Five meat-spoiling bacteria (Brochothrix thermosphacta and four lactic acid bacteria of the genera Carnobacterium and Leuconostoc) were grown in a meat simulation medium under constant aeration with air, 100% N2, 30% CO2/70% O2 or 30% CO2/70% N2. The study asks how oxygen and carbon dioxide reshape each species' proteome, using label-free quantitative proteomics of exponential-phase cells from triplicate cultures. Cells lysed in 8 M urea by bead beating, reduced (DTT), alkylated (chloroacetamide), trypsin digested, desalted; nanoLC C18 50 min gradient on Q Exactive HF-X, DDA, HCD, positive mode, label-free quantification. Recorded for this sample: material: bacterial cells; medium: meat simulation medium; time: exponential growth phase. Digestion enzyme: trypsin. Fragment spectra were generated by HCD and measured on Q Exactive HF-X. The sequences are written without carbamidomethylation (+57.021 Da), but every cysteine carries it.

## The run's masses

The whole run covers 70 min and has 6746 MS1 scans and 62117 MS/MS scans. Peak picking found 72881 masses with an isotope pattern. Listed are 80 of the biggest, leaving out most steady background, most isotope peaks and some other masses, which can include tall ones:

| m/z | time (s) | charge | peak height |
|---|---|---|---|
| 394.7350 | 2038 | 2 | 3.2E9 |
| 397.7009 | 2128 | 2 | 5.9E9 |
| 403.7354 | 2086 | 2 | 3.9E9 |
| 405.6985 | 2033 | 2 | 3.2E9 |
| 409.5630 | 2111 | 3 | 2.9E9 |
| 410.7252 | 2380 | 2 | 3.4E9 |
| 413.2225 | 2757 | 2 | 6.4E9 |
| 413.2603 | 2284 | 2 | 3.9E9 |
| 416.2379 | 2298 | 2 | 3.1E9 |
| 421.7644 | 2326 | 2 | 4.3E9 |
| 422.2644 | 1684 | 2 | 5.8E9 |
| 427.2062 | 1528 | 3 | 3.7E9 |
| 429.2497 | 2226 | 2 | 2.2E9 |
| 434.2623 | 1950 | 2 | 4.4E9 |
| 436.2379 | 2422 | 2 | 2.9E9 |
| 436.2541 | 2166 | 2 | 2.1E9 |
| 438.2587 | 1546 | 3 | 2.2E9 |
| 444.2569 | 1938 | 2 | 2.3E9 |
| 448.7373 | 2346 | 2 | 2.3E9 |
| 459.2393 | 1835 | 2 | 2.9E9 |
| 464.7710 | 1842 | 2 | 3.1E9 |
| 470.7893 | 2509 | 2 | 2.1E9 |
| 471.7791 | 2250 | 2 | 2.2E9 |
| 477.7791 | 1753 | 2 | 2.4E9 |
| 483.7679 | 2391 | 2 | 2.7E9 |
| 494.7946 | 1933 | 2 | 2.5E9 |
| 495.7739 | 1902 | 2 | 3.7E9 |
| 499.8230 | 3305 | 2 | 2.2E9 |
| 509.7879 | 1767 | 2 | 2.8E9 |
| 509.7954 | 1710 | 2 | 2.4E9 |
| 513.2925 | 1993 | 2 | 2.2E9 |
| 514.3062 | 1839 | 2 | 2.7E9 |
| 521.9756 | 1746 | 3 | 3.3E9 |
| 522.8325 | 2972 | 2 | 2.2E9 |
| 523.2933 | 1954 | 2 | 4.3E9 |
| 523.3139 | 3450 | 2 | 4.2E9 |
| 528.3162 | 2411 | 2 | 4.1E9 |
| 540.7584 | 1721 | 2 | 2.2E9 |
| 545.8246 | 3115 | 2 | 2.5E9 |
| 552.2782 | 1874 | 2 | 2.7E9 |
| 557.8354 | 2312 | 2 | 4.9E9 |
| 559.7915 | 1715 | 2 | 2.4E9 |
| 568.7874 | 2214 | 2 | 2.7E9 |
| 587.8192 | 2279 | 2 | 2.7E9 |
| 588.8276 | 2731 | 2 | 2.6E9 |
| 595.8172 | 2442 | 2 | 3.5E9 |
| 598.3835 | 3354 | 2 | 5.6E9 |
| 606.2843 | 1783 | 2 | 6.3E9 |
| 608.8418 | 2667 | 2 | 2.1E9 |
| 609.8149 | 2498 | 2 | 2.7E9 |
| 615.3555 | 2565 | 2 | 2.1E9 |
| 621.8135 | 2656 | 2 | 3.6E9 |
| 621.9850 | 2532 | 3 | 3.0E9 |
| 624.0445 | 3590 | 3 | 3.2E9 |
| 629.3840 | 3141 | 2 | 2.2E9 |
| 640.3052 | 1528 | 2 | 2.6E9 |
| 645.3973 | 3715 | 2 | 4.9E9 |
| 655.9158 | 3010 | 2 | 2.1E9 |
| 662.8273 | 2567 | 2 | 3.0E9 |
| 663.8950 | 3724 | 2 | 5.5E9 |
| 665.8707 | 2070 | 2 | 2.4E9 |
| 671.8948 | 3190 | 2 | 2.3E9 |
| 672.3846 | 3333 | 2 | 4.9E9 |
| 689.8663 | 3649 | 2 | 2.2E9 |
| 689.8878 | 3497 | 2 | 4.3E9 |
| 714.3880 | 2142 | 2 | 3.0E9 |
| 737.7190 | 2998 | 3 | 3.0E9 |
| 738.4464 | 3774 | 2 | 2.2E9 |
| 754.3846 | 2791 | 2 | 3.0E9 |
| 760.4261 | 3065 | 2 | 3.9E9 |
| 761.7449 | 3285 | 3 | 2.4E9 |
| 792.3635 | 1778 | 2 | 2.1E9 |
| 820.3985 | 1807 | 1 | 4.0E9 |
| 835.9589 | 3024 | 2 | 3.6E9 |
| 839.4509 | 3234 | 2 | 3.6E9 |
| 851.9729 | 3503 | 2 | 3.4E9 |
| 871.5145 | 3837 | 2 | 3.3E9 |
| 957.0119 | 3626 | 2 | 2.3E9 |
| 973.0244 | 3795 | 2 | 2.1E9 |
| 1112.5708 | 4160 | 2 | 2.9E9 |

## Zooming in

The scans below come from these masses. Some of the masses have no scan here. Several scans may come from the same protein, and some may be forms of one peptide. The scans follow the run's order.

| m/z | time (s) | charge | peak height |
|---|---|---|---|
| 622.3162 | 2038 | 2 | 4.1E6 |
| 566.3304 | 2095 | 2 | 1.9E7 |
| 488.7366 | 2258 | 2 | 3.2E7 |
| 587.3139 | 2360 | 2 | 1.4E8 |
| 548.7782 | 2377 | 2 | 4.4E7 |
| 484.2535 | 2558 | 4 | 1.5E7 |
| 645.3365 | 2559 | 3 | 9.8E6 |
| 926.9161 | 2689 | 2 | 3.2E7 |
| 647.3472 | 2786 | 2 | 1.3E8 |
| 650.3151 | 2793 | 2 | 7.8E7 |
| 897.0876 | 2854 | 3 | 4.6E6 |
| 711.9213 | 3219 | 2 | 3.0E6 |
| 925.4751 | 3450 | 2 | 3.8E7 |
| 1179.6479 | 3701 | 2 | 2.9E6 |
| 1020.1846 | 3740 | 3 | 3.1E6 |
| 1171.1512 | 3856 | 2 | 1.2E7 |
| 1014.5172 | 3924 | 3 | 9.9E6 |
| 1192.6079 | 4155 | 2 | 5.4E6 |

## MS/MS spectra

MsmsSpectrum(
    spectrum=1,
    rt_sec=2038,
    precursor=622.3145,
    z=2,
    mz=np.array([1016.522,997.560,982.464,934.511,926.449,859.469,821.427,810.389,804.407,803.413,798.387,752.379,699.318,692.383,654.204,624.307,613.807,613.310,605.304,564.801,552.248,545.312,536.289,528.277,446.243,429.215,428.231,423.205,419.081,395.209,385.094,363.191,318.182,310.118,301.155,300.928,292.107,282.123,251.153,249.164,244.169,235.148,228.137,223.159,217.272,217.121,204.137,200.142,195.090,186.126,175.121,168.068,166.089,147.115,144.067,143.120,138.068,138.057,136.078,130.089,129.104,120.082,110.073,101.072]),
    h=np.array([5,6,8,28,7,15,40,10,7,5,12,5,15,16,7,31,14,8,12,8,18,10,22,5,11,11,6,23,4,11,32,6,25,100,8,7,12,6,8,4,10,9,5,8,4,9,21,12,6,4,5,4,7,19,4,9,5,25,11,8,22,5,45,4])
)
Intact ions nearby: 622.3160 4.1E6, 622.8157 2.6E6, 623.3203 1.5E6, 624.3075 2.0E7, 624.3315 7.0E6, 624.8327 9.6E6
Suggested sequence: DGHIEFVQNGK
Confidence: 0.99
Source protein: Actin-like protein N-terminal domain-containing protein (CKN69_04930, A0A2R8A3S3)
Fragment matches: 310.118 is b3 | 110.073 is imm H | 821.427 is y7 | 934.511 is y8 | 318.182 is y3 | 423.205 is b4 | 536.289 is y9^2 | 129.104 is y1-H2O | 204.137 is y2 | 147.115 is y1 | 552.248 is b5 | 692.383 is y6 | 699.318 is b6 | 613.807 is prec-NH3^2 | 292.107 is b3-H2O | 200.142 is internal VQ-CO | 798.387 is b7 | 429.215 is y4-NH3 | 395.209 is a4 | 446.243 is y4 | 545.312 is y5 | 223.159 is internal HI-CO | 301.155 is y3-NH3 | 130.089 is y1-NH3 | 613.310 is prec-H2O^2 | 251.153 is internal HI | 564.801 is y10^2 | 804.407 is y7-NH3 | 926.449 is b8 | 428.231 is y4-H2O | 195.090 is internal GH | 282.123 is a3 | 228.137 is internal VQ | 803.413 is y7-H2O | 120.082 is imm F | 186.126 is y2-H2O | 101.072 is imm Q

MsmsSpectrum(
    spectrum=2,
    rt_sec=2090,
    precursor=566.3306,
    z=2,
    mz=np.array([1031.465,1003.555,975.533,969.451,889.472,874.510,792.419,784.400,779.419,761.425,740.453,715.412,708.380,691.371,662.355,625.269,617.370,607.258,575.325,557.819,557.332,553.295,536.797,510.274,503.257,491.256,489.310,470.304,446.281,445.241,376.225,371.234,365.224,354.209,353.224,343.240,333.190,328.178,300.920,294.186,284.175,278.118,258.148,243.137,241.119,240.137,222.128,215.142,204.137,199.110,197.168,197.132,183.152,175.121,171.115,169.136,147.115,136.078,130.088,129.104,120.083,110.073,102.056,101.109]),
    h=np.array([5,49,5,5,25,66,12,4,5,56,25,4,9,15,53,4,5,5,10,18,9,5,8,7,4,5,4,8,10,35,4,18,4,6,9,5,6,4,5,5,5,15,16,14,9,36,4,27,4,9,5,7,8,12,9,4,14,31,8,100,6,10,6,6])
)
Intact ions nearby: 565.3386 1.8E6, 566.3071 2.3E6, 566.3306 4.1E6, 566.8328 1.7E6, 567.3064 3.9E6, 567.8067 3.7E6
Suggested sequence: KEIVSELASR
Confidence: 0.99
Source protein: Actin-like protein N-terminal domain-containing protein (CKN69_04930, A0A2R8A3S3)
Fragment matches: 874.510 is y8 | 761.425 is y7 | 662.355 is y6 | 1003.555 is y9 | 240.137 is b2-H2O | 215.142 is internal EI-CO | 557.819 is prec-NH3^2 | 371.234 is b3 | 258.148 is b2 | 243.137 is internal EI | 175.121 is y1 | 446.281 is y4 | 575.325 is y5 | 241.119 is b2-NH3 | 557.332 is b5 | 353.224 is b3-H2O | 470.304 is b4 | 101.109 is a1 | 354.209 is b3-NH3 | 102.056 is imm E | 333.190 is y3 | 343.240 is a3

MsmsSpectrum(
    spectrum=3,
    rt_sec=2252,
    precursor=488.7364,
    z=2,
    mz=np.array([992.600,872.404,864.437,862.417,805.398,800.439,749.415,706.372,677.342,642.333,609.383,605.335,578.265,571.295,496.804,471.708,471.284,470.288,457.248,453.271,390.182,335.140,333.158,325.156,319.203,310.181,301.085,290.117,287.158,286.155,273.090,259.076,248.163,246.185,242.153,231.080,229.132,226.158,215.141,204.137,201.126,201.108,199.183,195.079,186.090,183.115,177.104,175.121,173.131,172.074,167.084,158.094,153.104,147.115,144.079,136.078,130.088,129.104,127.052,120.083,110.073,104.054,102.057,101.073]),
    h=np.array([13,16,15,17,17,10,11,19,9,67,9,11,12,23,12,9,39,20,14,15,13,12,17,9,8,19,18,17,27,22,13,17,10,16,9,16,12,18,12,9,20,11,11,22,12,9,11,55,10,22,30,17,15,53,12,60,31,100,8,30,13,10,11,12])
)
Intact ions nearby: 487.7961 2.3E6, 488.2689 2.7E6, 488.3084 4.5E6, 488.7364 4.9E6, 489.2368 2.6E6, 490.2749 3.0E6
Suggested sequence: NGYANFYK
Confidence: 0.99
Source protein: Actin-like protein N-terminal domain-containing protein (CKN69_04930, A0A2R8A3S3)
Fragment matches: 129.104 is y1-H2O | 642.333 is y5 | 136.078 is imm Y | 147.115 is y1 | 130.088 is y1-NH3 | 120.083 is imm F | 571.295 is y4 | 286.155 is y4^2 | 172.074 is b2 | 310.181 is y2 | 333.158 is internal ANF | 862.417 is y7 | 805.398 is y6 | 457.248 is y3 | 144.079 is a2 | 335.140 is b3

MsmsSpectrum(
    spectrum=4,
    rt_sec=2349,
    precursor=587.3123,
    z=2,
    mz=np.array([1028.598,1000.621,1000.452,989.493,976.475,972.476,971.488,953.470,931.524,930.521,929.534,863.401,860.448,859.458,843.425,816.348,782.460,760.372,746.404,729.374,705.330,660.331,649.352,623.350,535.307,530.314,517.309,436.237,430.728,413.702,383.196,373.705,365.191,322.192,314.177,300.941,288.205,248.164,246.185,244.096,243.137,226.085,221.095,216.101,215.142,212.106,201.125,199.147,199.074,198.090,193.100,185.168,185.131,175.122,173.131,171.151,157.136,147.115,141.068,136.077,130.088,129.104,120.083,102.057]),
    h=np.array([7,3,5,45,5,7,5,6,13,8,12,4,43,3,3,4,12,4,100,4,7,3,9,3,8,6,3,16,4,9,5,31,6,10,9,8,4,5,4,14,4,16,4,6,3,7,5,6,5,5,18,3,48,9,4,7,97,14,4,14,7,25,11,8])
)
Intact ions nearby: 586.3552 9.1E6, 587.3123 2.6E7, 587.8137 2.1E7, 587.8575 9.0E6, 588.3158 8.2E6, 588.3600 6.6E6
Suggested sequence: AIENPNVNFR
Confidence: 0.99
Source protein: Actin-like protein N-terminal domain-containing protein (CKN69_04930, A0A2R8A3S3)
Fragment matches: 746.404 is y6 | 157.136 is a2 | 185.131 is b2 | 989.493 is y8 | 860.448 is y7 | 373.705 is y6^2 | 226.085 is internal EN-H2O | 436.237 is y3 | 244.096 is internal EN | 120.083 is imm F | 322.192 is y2 | 175.122 is y1 | 314.177 is b3 | 649.352 is y5 | 102.057 is imm E | 535.307 is y4 | 212.106 is internal NP | 972.476 is y8-NH3 | 216.101 is internal EN-CO | 365.191 is y6-NH3^2 | 971.488 is y8-H2O | 729.374 is y6-NH3 | 430.728 is y7^2 | 243.137 is internal IE | 843.425 is y7-NH3 | 215.142 is internal IE-CO

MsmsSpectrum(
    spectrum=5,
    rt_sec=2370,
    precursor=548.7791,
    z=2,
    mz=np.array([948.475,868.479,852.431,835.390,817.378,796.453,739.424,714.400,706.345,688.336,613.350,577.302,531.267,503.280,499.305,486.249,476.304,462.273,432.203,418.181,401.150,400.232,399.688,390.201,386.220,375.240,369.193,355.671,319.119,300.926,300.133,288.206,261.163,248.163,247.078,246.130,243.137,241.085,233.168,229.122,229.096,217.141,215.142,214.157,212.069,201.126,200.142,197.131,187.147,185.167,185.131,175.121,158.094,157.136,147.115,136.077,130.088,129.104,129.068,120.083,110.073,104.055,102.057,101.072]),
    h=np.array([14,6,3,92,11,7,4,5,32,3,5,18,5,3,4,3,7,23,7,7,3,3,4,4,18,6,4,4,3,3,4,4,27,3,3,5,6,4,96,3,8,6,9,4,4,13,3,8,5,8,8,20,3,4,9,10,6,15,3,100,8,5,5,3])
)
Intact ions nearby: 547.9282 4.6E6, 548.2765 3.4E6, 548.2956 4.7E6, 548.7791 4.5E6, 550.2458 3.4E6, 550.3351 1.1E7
Suggested sequence: FLEEDSSLR via the M+1 peak
Confidence: 0.99
Source protein: Actin-like protein N-terminal domain-containing protein (CKN69_04930, A0A2R8A3S3)
Fragment matches: 120.083 is imm F | 233.168 is a2 | 835.390 is y7 | 706.345 is y6 | 261.163 is b2 | 462.273 is y4 | 175.121 is y1 | 577.302 is y5 | 948.475 is y8 | 201.126 is internal SL | 817.378 is y7-H2O | 215.142 is internal LE-CO | 243.137 is internal LE | 375.240 is y3 | 102.057 is imm E | 288.206 is y2 | 158.094 is y1-NH3 | 688.336 is y6-H2O

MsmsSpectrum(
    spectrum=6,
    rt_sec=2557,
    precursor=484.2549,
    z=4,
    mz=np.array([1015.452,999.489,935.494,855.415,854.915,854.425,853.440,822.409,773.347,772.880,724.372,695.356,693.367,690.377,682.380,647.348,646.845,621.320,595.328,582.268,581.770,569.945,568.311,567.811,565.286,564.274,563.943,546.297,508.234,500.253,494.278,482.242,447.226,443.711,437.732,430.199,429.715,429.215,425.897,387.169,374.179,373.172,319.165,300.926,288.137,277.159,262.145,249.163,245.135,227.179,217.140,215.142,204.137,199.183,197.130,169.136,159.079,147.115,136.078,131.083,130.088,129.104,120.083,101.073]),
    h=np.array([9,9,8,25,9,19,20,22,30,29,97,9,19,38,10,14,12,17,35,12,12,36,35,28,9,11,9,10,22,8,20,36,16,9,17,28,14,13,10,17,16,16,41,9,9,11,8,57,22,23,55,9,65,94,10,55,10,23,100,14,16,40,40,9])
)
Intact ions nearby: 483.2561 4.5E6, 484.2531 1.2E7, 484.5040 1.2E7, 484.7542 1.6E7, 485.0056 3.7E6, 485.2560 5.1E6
Suggested sequence: LIYGDKDGHIEFVQN(+0.98)GK
Confidence: 0.99
Source protein: Actin-like protein N-terminal domain-containing protein (CKN69_04930, A0A2R8A3S3)
Fragment matches: 136.078 is imm Y | 199.183 is a2 | 204.137 is y2 | 249.163 is internal IY-CO | 319.165 is y3 | 120.083 is imm F | 129.104 is y1-H2O | 569.945 is y15^3 | 772.880 is y14^2 | 430.199 is y4-NH3 | 147.115 is y1 | 227.179 is b2 | 822.409 is y7 | 693.367 is y6 | 621.320 is b11^2 | 130.088 is y1-NH3 | 447.226 is y4 | 429.215 is y4-H2O | 277.159 is internal IY | 546.297 is y5 | 101.073 is imm Q | 935.494 is y8 | 500.253 is b9^2

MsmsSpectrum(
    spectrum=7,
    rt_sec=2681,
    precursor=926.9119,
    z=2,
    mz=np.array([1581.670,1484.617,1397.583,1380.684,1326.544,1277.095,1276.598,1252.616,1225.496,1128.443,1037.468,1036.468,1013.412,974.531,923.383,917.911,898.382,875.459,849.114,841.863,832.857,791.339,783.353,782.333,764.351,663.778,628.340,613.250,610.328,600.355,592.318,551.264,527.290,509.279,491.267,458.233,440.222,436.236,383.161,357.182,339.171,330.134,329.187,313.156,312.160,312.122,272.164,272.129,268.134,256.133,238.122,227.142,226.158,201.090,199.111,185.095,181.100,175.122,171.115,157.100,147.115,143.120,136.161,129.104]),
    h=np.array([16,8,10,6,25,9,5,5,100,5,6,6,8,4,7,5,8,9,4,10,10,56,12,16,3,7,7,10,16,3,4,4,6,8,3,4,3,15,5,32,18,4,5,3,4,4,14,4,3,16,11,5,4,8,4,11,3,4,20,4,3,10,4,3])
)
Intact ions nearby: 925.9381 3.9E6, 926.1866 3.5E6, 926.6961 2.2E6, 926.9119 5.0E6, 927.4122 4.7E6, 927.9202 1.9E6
Suggested sequence: GLTPSATPDDDTMDFNR
Confidence: 0.90
Source protein: Actin-like protein N-terminal domain-containing protein (CKN69_04930, A0A2R8A3S3)
Fragment matches: 1225.496 is y10 | 791.339 is y14^2 | 357.182 is internal TPSA | 1326.544 is y11 | 171.115 is b2 | 1581.670 is y14 | 782.333 is y14-H2O^2 | 256.133 is internal PSA | 610.328 is b7-H2O | 436.236 is y3 | 272.164 is b3 | 783.353 is y6 | 185.095 is internal PS | 238.122 is internal PSA-H2O | 1397.583 is y12 | 841.863 is y15^2 | 143.120 is a2 | 613.250 is y10^2 | 832.857 is y15-H2O^2 | 509.279 is b6-H2O | 898.382 is y7 | 1013.412 is y8 | 1484.617 is y13 | 663.778 is y11^2 | 628.340 is b7 | 527.290 is b6 | 917.911 is prec-H2O^2 | 1128.443 is y9 | 551.264 is y4 | 199.111 is internal TP | 175.122 is y1 | 157.100 is internal PS-CO | 181.100 is internal TP-H2O
Likely interfering peptide: EAEAAGADYVGESDLVQK (2+), giving 147.115 is y1 | 201.090 is b2 | 330.134 is b3 | 875.459 is y8 | 974.531 is y9 | 1252.616 is y11 | 1380.684 is y13

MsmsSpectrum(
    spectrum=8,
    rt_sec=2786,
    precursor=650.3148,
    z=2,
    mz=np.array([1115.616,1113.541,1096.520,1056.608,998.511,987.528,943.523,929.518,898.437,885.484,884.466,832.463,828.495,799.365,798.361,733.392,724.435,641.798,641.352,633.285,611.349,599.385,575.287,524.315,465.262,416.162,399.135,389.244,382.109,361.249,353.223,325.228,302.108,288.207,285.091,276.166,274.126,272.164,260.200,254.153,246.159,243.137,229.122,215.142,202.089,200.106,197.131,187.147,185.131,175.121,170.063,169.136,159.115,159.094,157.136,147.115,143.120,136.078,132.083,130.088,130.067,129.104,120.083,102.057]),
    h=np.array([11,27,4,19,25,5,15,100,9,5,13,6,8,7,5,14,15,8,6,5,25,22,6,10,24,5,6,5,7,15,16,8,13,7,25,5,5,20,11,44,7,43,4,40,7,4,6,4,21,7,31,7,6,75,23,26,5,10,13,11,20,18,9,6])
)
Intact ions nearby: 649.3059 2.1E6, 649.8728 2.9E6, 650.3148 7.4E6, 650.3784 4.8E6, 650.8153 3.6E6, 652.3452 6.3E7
Suggested sequence: WDNCLSYTIK
Confidence: 0.99
Source protein: Actin-like protein N-terminal domain-containing protein (CKN69_04930, A0A2R8A3S3)
Fragment matches: 159.094 is imm W | 1113.541 is y9 | 147.115 is y1 | 611.349 is y5 | 998.511 is y8 | 129.104 is y1-H2O | 724.435 is y6 | 361.249 is y3 | 884.466 is y7 | 130.088 is y1-NH3 | 260.200 is y2 | 524.315 is y4 | 136.078 is imm Y | 641.798 is prec-NH3^2 | 399.135 is b3-NH3 | 416.162 is b3 | 274.126 is a2 | 1096.520 is y9-NH3
Likely interfering peptide: AISVPVGTETLGR (2+), giving 175.121 is y1 | 185.131 is b2 | 272.164 is b3 | 733.392 is y7 | 832.463 is y8 | 929.518 is y9 | 1115.616 is y11

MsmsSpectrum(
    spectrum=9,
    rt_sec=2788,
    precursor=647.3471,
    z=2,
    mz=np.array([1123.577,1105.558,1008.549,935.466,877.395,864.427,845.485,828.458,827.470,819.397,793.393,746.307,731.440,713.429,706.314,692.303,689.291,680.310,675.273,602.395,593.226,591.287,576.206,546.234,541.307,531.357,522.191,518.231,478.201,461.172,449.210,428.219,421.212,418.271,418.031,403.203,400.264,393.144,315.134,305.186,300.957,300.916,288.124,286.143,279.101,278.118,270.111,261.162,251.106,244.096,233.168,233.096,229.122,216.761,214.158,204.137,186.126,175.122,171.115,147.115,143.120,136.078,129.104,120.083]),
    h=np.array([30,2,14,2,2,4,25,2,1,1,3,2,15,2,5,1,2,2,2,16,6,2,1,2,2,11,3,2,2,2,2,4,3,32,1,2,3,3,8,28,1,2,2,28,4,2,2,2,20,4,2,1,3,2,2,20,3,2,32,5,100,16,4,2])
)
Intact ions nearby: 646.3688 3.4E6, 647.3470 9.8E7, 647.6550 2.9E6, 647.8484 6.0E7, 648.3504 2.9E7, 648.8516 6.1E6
Suggested sequence: GIDYNEAILTGK
Confidence: 0.99
Source protein: Actin-like protein N-terminal domain-containing protein (CKN69_04930, A0A2R8A3S3)
Fragment matches: 143.120 is a2 | 171.115 is b2 | 418.271 is y4 | 1123.577 is y10 | 286.143 is b3 | 305.186 is y3 | 845.485 is y8 | 251.106 is internal DY-CO | 204.137 is y2 | 602.395 is y6 | 136.078 is imm Y | 731.440 is y7 | 1008.549 is y9 | 531.357 is y5 | 315.134 is internal NEA | 147.115 is y1 | 279.101 is internal DY | 244.096 is internal NE | 129.104 is y1-H2O | 428.219 is internal NEAI | 421.212 is a4 | 186.126 is y2-H2O | 522.191 is internal DYNE | 400.264 is y4-H2O | 393.144 is internal DYN | 229.122 is internal ID | 828.458 is y8-NH3 | 278.118 is internal YN | 478.201 is internal YNEA | 1105.558 is y10-H2O | 746.307 is b7-NH3 | 713.429 is y7-H2O | 675.273 is b6-NH3 | 449.210 is b4 | 692.303 is b6 | 827.470 is y8-H2O

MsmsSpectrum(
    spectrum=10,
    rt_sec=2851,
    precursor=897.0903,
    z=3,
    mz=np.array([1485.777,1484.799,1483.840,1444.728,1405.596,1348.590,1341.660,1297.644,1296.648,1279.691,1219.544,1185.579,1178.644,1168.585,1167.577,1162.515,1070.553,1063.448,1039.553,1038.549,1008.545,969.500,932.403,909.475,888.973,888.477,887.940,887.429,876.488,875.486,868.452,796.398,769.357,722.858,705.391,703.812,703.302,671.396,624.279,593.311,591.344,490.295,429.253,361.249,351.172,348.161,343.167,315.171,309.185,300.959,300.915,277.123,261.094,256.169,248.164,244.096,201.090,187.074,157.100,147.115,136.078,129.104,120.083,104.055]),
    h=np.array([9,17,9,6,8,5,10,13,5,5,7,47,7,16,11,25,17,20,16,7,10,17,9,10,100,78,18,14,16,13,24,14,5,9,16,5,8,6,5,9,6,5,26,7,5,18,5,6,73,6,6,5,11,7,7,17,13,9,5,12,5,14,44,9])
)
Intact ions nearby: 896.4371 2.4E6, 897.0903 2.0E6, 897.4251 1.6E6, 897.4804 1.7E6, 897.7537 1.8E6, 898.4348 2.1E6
Suggested sequence: MELNGHSYMVGEGVDTTYNTELTK
Confidence: 0.99
Source protein: Actin-like protein N-terminal domain-containing protein (CKN69_04930, A0A2R8A3S3)
Fragment matches: 1185.579 is y10 | 1162.515 is b10 | 868.452 is y7 | 1063.448 is b9 | 244.096 is internal GEG | 1070.553 is y9 | 969.500 is y8 | 1168.585 is y10-H2O iso1 | 705.391 is y6 | 129.104 is y1-H2O | 147.115 is y1 | 1167.577 is y10-H2O | 261.094 is b2 | 1341.660 is y12 | 932.403 is b8 | 104.055 is imm M | 1405.596 is b13 | 703.302 is b13^2 | 1219.544 is b11 | 361.249 is y3 | 248.164 is y2 | 591.344 is y5 | 136.078 is imm Y | 343.167 is internal VGEG | 1348.590 is b12 | 490.295 is y4
Likely interfering peptide: QPAAFTGIVGMKPTYGR (2+), giving 593.311 is y5 | 909.475 is y8 | 1008.545 is y9 | 1178.644 is y11

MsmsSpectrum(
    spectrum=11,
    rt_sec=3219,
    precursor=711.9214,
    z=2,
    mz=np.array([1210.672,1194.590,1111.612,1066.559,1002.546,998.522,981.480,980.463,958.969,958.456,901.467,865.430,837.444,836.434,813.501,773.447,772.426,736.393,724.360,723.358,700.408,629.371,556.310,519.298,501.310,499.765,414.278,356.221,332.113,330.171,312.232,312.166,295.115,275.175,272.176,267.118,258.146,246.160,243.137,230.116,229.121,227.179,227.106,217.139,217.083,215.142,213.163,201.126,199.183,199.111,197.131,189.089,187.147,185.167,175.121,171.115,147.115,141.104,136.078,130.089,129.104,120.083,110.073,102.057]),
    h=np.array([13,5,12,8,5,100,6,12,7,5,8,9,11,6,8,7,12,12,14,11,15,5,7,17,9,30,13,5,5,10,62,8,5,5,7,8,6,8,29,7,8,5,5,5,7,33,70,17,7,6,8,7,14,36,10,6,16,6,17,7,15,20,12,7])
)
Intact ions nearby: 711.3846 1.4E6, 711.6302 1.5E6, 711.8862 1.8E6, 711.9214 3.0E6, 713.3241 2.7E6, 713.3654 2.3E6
Suggested sequence: VIVLPEGQAMLPR
Confidence: 0.99
Source protein: Actin-like protein N-terminal domain-containing protein (CKN69_04930, A0A2R8A3S3)
Fragment matches: 998.522 is y9 | 213.163 is b2 | 312.232 is b3 | 185.167 is a2 | 499.765 is y9^2 | 1210.672 is y11 | 772.426 is y7 | 1111.612 is y10 | 175.121 is y1 | 901.467 is y8 | 556.310 is y10^2 | 102.057 is imm E | 272.176 is y2 | 199.111 is internal PE-CO | 227.106 is internal PE

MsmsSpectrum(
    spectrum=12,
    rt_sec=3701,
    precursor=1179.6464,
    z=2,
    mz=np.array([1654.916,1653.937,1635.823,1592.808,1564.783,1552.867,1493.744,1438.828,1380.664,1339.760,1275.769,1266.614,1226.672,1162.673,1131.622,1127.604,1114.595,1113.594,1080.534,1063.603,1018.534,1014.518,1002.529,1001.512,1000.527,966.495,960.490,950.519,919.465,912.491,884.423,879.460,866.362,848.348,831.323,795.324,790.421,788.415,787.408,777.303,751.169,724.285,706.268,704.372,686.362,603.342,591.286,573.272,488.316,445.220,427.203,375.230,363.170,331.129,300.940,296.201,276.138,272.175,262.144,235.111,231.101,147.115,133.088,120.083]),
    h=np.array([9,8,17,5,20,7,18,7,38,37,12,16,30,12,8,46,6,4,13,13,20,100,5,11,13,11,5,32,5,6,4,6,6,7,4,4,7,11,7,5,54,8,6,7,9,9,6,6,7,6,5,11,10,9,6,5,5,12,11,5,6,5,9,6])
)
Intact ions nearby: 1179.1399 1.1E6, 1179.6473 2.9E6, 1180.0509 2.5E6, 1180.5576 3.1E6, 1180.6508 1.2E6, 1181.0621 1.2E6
Suggested sequence: EVSFQLTNVIVLPEGQAM(+15.99)LPR via the M+1 peak
Confidence: 0.99
Source protein: Actin-like protein N-terminal domain-containing protein (CKN69_04930, A0A2R8A3S3)
Fragment matches: 1014.518 is y9 | 1127.604 is y10 | 1339.760 is y12 | 950.519 is y9-CH4SO | 1226.672 is y11 | 1018.534 is b9 | 1000.527 is b9-H2O | 1063.603 is y10-CH4SO | 1162.673 is y11-CH4SO | 272.175 is y2 | 1001.512 is b9-NH3 | 788.415 is y7 | 363.170 is internal SFQ | 603.342 is y5 | 686.362 is b6-H2O | 1131.622 is b10 | 1438.828 is y13 | 787.408 is b7-H2O | 1552.867 is y14 | 704.372 is b6 | 1114.595 is b10-NH3 | 120.083 is imm F | 573.272 is b5-H2O | 591.286 is b5 | 919.465 is b8 | 276.138 is internal FQ | 235.111 is internal SF

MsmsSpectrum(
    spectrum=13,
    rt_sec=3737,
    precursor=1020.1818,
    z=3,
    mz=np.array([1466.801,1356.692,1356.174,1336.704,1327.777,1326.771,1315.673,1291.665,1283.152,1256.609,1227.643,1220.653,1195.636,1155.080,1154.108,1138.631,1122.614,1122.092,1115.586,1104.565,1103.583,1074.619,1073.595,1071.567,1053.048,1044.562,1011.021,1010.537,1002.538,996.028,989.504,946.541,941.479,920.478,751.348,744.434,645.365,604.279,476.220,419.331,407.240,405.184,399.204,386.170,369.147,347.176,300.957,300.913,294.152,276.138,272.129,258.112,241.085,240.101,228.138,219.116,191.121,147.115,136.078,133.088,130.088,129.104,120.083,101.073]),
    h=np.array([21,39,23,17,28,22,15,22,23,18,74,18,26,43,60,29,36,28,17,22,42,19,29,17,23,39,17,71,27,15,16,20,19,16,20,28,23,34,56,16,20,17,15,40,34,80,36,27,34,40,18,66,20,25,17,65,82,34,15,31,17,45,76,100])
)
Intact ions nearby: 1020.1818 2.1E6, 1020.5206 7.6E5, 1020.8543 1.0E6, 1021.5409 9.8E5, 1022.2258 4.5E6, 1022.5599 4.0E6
Suggested sequence: AFQEQFTTNEQFTSFIKPLYTELM(+15.99)K via the M+1 peak
Confidence: 0.99
Source protein: Actin-like protein N-terminal domain-containing protein (CKN69_04930, A0A2R8A3S3)
Fragment matches: 101.073 is imm Q | 191.121 is a2 | 347.176 is b3 | 120.083 is imm F | 1010.537 is y8 | 219.116 is b2 | 1154.108 is y19^2 | 476.220 is b4 | 129.104 is y1-H2O | 386.170 is internal QEQ | 147.115 is y1 | 604.279 is b5 | 294.152 is y2 | 1138.631 is y9 | 1122.092 is y19-CH4SO^2 | 1283.152 is y21-NH3^2 | 1356.174 is y22^2 | 1053.048 is y17^2 | 1291.665 is y21^2 | 407.240 is y3 | 946.541 is y8-CH4SO | 751.348 is b6 | 130.088 is y1-NH3 | 405.184 is internal FQE | 996.028 is y16^2 | 136.078 is imm Y

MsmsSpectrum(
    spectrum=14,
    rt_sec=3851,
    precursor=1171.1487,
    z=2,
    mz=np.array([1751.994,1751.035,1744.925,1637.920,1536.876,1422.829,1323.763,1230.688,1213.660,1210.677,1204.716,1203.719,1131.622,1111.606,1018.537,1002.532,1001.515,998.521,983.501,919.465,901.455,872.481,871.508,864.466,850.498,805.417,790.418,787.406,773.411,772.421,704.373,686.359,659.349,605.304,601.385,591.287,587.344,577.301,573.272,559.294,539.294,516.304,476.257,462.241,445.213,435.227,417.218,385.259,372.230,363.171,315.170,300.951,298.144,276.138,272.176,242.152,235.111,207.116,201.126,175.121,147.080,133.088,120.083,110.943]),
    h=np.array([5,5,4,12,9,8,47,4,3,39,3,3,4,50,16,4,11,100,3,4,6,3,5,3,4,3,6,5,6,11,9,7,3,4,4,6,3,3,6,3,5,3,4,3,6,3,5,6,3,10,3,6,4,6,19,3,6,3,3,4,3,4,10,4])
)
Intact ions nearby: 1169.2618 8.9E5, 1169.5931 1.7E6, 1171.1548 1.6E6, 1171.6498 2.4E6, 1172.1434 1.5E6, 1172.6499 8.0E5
Compared with scan 11, the neutral mass is about 918.45 Da heavier. Shared peaks include scan 11's y1, y2, y7, y9, y10 and y11. Shifted by that mass: that scan's b2 to 1131.622 (b10 here), b3 to 1230.688 (b11 here).
Suggested sequence: EVSFQLTNVIVLPEGQAMLPR
Confidence: 0.99
Source protein: Actin-like protein N-terminal domain-containing protein (CKN69_04930, A0A2R8A3S3)
Fragment matches: 998.521 is y9 | 1111.606 is y10 | 1323.763 is y12 | 1210.677 is y11 | 272.176 is y2 | 1018.537 is b9 | 1637.920 is y15 | 1001.515 is b9-NH3 | 772.421 is y7 | 363.171 is internal SFQ | 120.083 is imm F | 1536.876 is y14 | 704.373 is b6 | 1422.829 is y13 | 686.359 is b6-H2O | 445.213 is b4-H2O | 573.272 is b5-H2O | 276.138 is internal FQ | 591.287 is b5 | 235.111 is internal SF | 385.259 is y3 | 787.406 is b7-H2O | 919.465 is b8 | 1131.622 is b10 | 1230.688 is b11 | 476.257 is internal SFQL | 298.144 is b3-H2O | 175.121 is y1 | 1213.660 is b11-NH3 | 587.344 is y5 | 516.304 is y4 | 201.126 is a2 | 805.417 is b7 | 242.152 is internal QL | 207.116 is internal SF-CO | 315.170 is internal TNV | 462.241 is internal VSFQ

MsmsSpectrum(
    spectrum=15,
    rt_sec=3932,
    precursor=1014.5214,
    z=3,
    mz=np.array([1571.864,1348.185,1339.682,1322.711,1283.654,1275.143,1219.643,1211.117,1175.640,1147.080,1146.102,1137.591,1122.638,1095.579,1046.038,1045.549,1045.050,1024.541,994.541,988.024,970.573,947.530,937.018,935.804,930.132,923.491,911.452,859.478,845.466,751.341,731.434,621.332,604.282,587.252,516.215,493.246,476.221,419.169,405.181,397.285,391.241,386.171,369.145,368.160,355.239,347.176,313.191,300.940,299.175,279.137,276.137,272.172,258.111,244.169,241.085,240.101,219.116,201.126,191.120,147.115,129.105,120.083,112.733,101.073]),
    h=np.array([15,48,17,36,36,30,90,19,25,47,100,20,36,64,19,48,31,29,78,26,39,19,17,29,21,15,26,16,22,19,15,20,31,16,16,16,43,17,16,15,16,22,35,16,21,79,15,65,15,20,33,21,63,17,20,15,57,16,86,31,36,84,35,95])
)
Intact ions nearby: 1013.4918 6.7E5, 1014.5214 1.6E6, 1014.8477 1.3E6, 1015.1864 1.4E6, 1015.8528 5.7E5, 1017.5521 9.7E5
Suggested sequence: AFQEQFTTNEQFTSFIKPLYTELMK
Confidence: 0.99
Source protein: Actin-like protein N-terminal domain-containing protein (CKN69_04930, A0A2R8A3S3)
Fragment matches: 1146.102 is y19^2 | 101.073 is imm Q | 1219.643 is y20^2 | 191.120 is a2 | 120.083 is imm F | 347.176 is b3 | 994.541 is y8 | 1095.579 is y18^2 | 258.111 is internal QE | 219.116 is b2 | 1045.549 is y17^2 iso1 | 1348.185 is y22^2 | 476.221 is b4 | 1283.654 is y21^2 | 1122.638 is y9 | 129.105 is y1-H2O | 276.137 is internal FQ | 1045.050 is y17^2 | 604.282 is b5 | 147.115 is y1 | 1275.143 is y21-NH3^2 | 988.024 is y16^2 | 386.171 is internal QEQ | 621.332 is y5 | 1137.591 is y19-NH3^2 | 1211.117 is y20-NH3^2 | 1339.682 is y22-NH3^2 | 368.160 is internal QEQ-H2O | 405.181 is internal FQE | 391.241 is y3 | 587.252 is b5-NH3 | 859.478 is y14^2 | 240.101 is internal QE-H2O

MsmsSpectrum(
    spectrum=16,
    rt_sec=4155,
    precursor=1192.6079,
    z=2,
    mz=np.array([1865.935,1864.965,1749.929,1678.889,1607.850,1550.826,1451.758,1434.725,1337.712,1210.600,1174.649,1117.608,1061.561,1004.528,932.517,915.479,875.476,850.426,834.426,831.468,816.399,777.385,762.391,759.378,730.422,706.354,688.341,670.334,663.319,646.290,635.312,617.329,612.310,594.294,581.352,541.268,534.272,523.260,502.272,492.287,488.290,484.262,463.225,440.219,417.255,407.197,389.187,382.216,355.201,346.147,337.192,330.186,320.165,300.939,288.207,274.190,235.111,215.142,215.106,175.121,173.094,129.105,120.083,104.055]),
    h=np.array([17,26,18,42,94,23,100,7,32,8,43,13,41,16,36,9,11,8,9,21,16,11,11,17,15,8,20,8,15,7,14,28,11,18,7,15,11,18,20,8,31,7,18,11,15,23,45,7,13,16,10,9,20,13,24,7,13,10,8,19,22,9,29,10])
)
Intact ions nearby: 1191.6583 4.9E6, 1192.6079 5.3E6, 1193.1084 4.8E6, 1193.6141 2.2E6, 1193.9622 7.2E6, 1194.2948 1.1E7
Suggested sequence: TAFSIDAAGVNYLETTLEAELR
Confidence: 0.90
Source protein: Actin-like protein N-terminal domain-containing protein (CKN69_04930, A0A2R8A3S3)
Fragment matches: 1451.758 is y12 | 1607.850 is y14 | 389.187 is b4-H2O | 1174.649 is y10 | 1678.889 is y15 | 1061.561 is y9 | 932.517 is y8 | 1337.712 is y11 | 488.290 is y4 | 120.083 is imm F | 617.329 is y5 | 1864.965 is y17 | 288.207 is y2 | 1550.826 is y13 | 407.197 is b4 | 173.094 is b2 | 831.468 is y7 | 688.341 is b7-H2O | 320.165 is b3 | 502.272 is b5-H2O | 175.121 is y1 | 1749.929 is y16 | 463.225 is internal FSID | 759.378 is b8-H2O | 816.399 is b9-H2O | 730.422 is y6 | 417.255 is y3 | 635.312 is b6 | 235.111 is internal FS | 777.385 is b8 | 215.142 is internal TL | 915.479 is b10-H2O | 706.354 is b7 | 1210.600 is b12 | 1434.725 is y12-NH3

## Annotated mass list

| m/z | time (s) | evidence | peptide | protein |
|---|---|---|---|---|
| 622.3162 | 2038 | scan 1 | DGHIEFVQNGK | Actin-like protein N-terminal domain-containing protein (A0A2R8A3S3) |
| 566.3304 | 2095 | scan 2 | KEIVSELASR | Actin-like protein N-terminal domain-containing protein (A0A2R8A3S3) |
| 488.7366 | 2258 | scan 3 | NGYANFYK | Actin-like protein N-terminal domain-containing protein (A0A2R8A3S3) |
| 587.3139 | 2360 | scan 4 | AIENPNVNFR | Actin-like protein N-terminal domain-containing protein (A0A2R8A3S3) |
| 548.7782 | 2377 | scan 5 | FLEEDSSLR via the M+1 peak | Actin-like protein N-terminal domain-containing protein (A0A2R8A3S3) |
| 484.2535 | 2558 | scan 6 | LIYGDKDGHIEFVQN(+0.98)GK | Actin-like protein N-terminal domain-containing protein (A0A2R8A3S3) |
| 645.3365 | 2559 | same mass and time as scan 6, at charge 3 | LIYGDKDGHIEFVQN(+0.98)GK | Actin-like protein N-terminal domain-containing protein (A0A2R8A3S3) |
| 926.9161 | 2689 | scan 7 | GLTPSATPDDDTMDFNR | Actin-like protein N-terminal domain-containing protein (A0A2R8A3S3) |
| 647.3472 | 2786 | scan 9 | GIDYNEAILTGK | Actin-like protein N-terminal domain-containing protein (A0A2R8A3S3) |
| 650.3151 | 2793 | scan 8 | WDNCLSYTIK | Actin-like protein N-terminal domain-containing protein (A0A2R8A3S3) |
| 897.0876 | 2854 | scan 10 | MELNGHSYMVGEGVDTTYNTELTK | Actin-like protein N-terminal domain-containing protein (A0A2R8A3S3) |
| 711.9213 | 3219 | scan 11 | VIVLPEGQAMLPR | Actin-like protein N-terminal domain-containing protein (A0A2R8A3S3) |
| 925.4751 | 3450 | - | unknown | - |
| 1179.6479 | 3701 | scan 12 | EVSFQLTNVIVLPEGQAM(+15.99)LPR via the M+1 peak | Actin-like protein N-terminal domain-containing protein (A0A2R8A3S3) |
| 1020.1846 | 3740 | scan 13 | AFQEQFTTNEQFTSFIKPLYTELM(+15.99)K via the M+1 peak | Actin-like protein N-terminal domain-containing protein (A0A2R8A3S3) |
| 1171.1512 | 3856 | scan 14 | EVSFQLTNVIVLPEGQAMLPR | Actin-like protein N-terminal domain-containing protein (A0A2R8A3S3) |
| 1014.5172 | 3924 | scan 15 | AFQEQFTTNEQFTSFIKPLYTELMK | Actin-like protein N-terminal domain-containing protein (A0A2R8A3S3) |
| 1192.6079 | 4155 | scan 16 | TAFSIDAAGVNYLETTLEAELR | Actin-like protein N-terminal domain-containing protein (A0A2R8A3S3) |

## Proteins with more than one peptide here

- Scans 1, 2, 3, 4, 5, 6, 7, 8, 9, 10, 11, 12, 13, 14, 15 and 16: 14 peptides of Actin-like protein N-terminal domain-containing protein (CKN69_04930, A0A2R8A3S3). These scans cover residues 42-50, 54-77, 126-163, 196-217, 219-240, 267-276 and 320-379 of its 381 residues.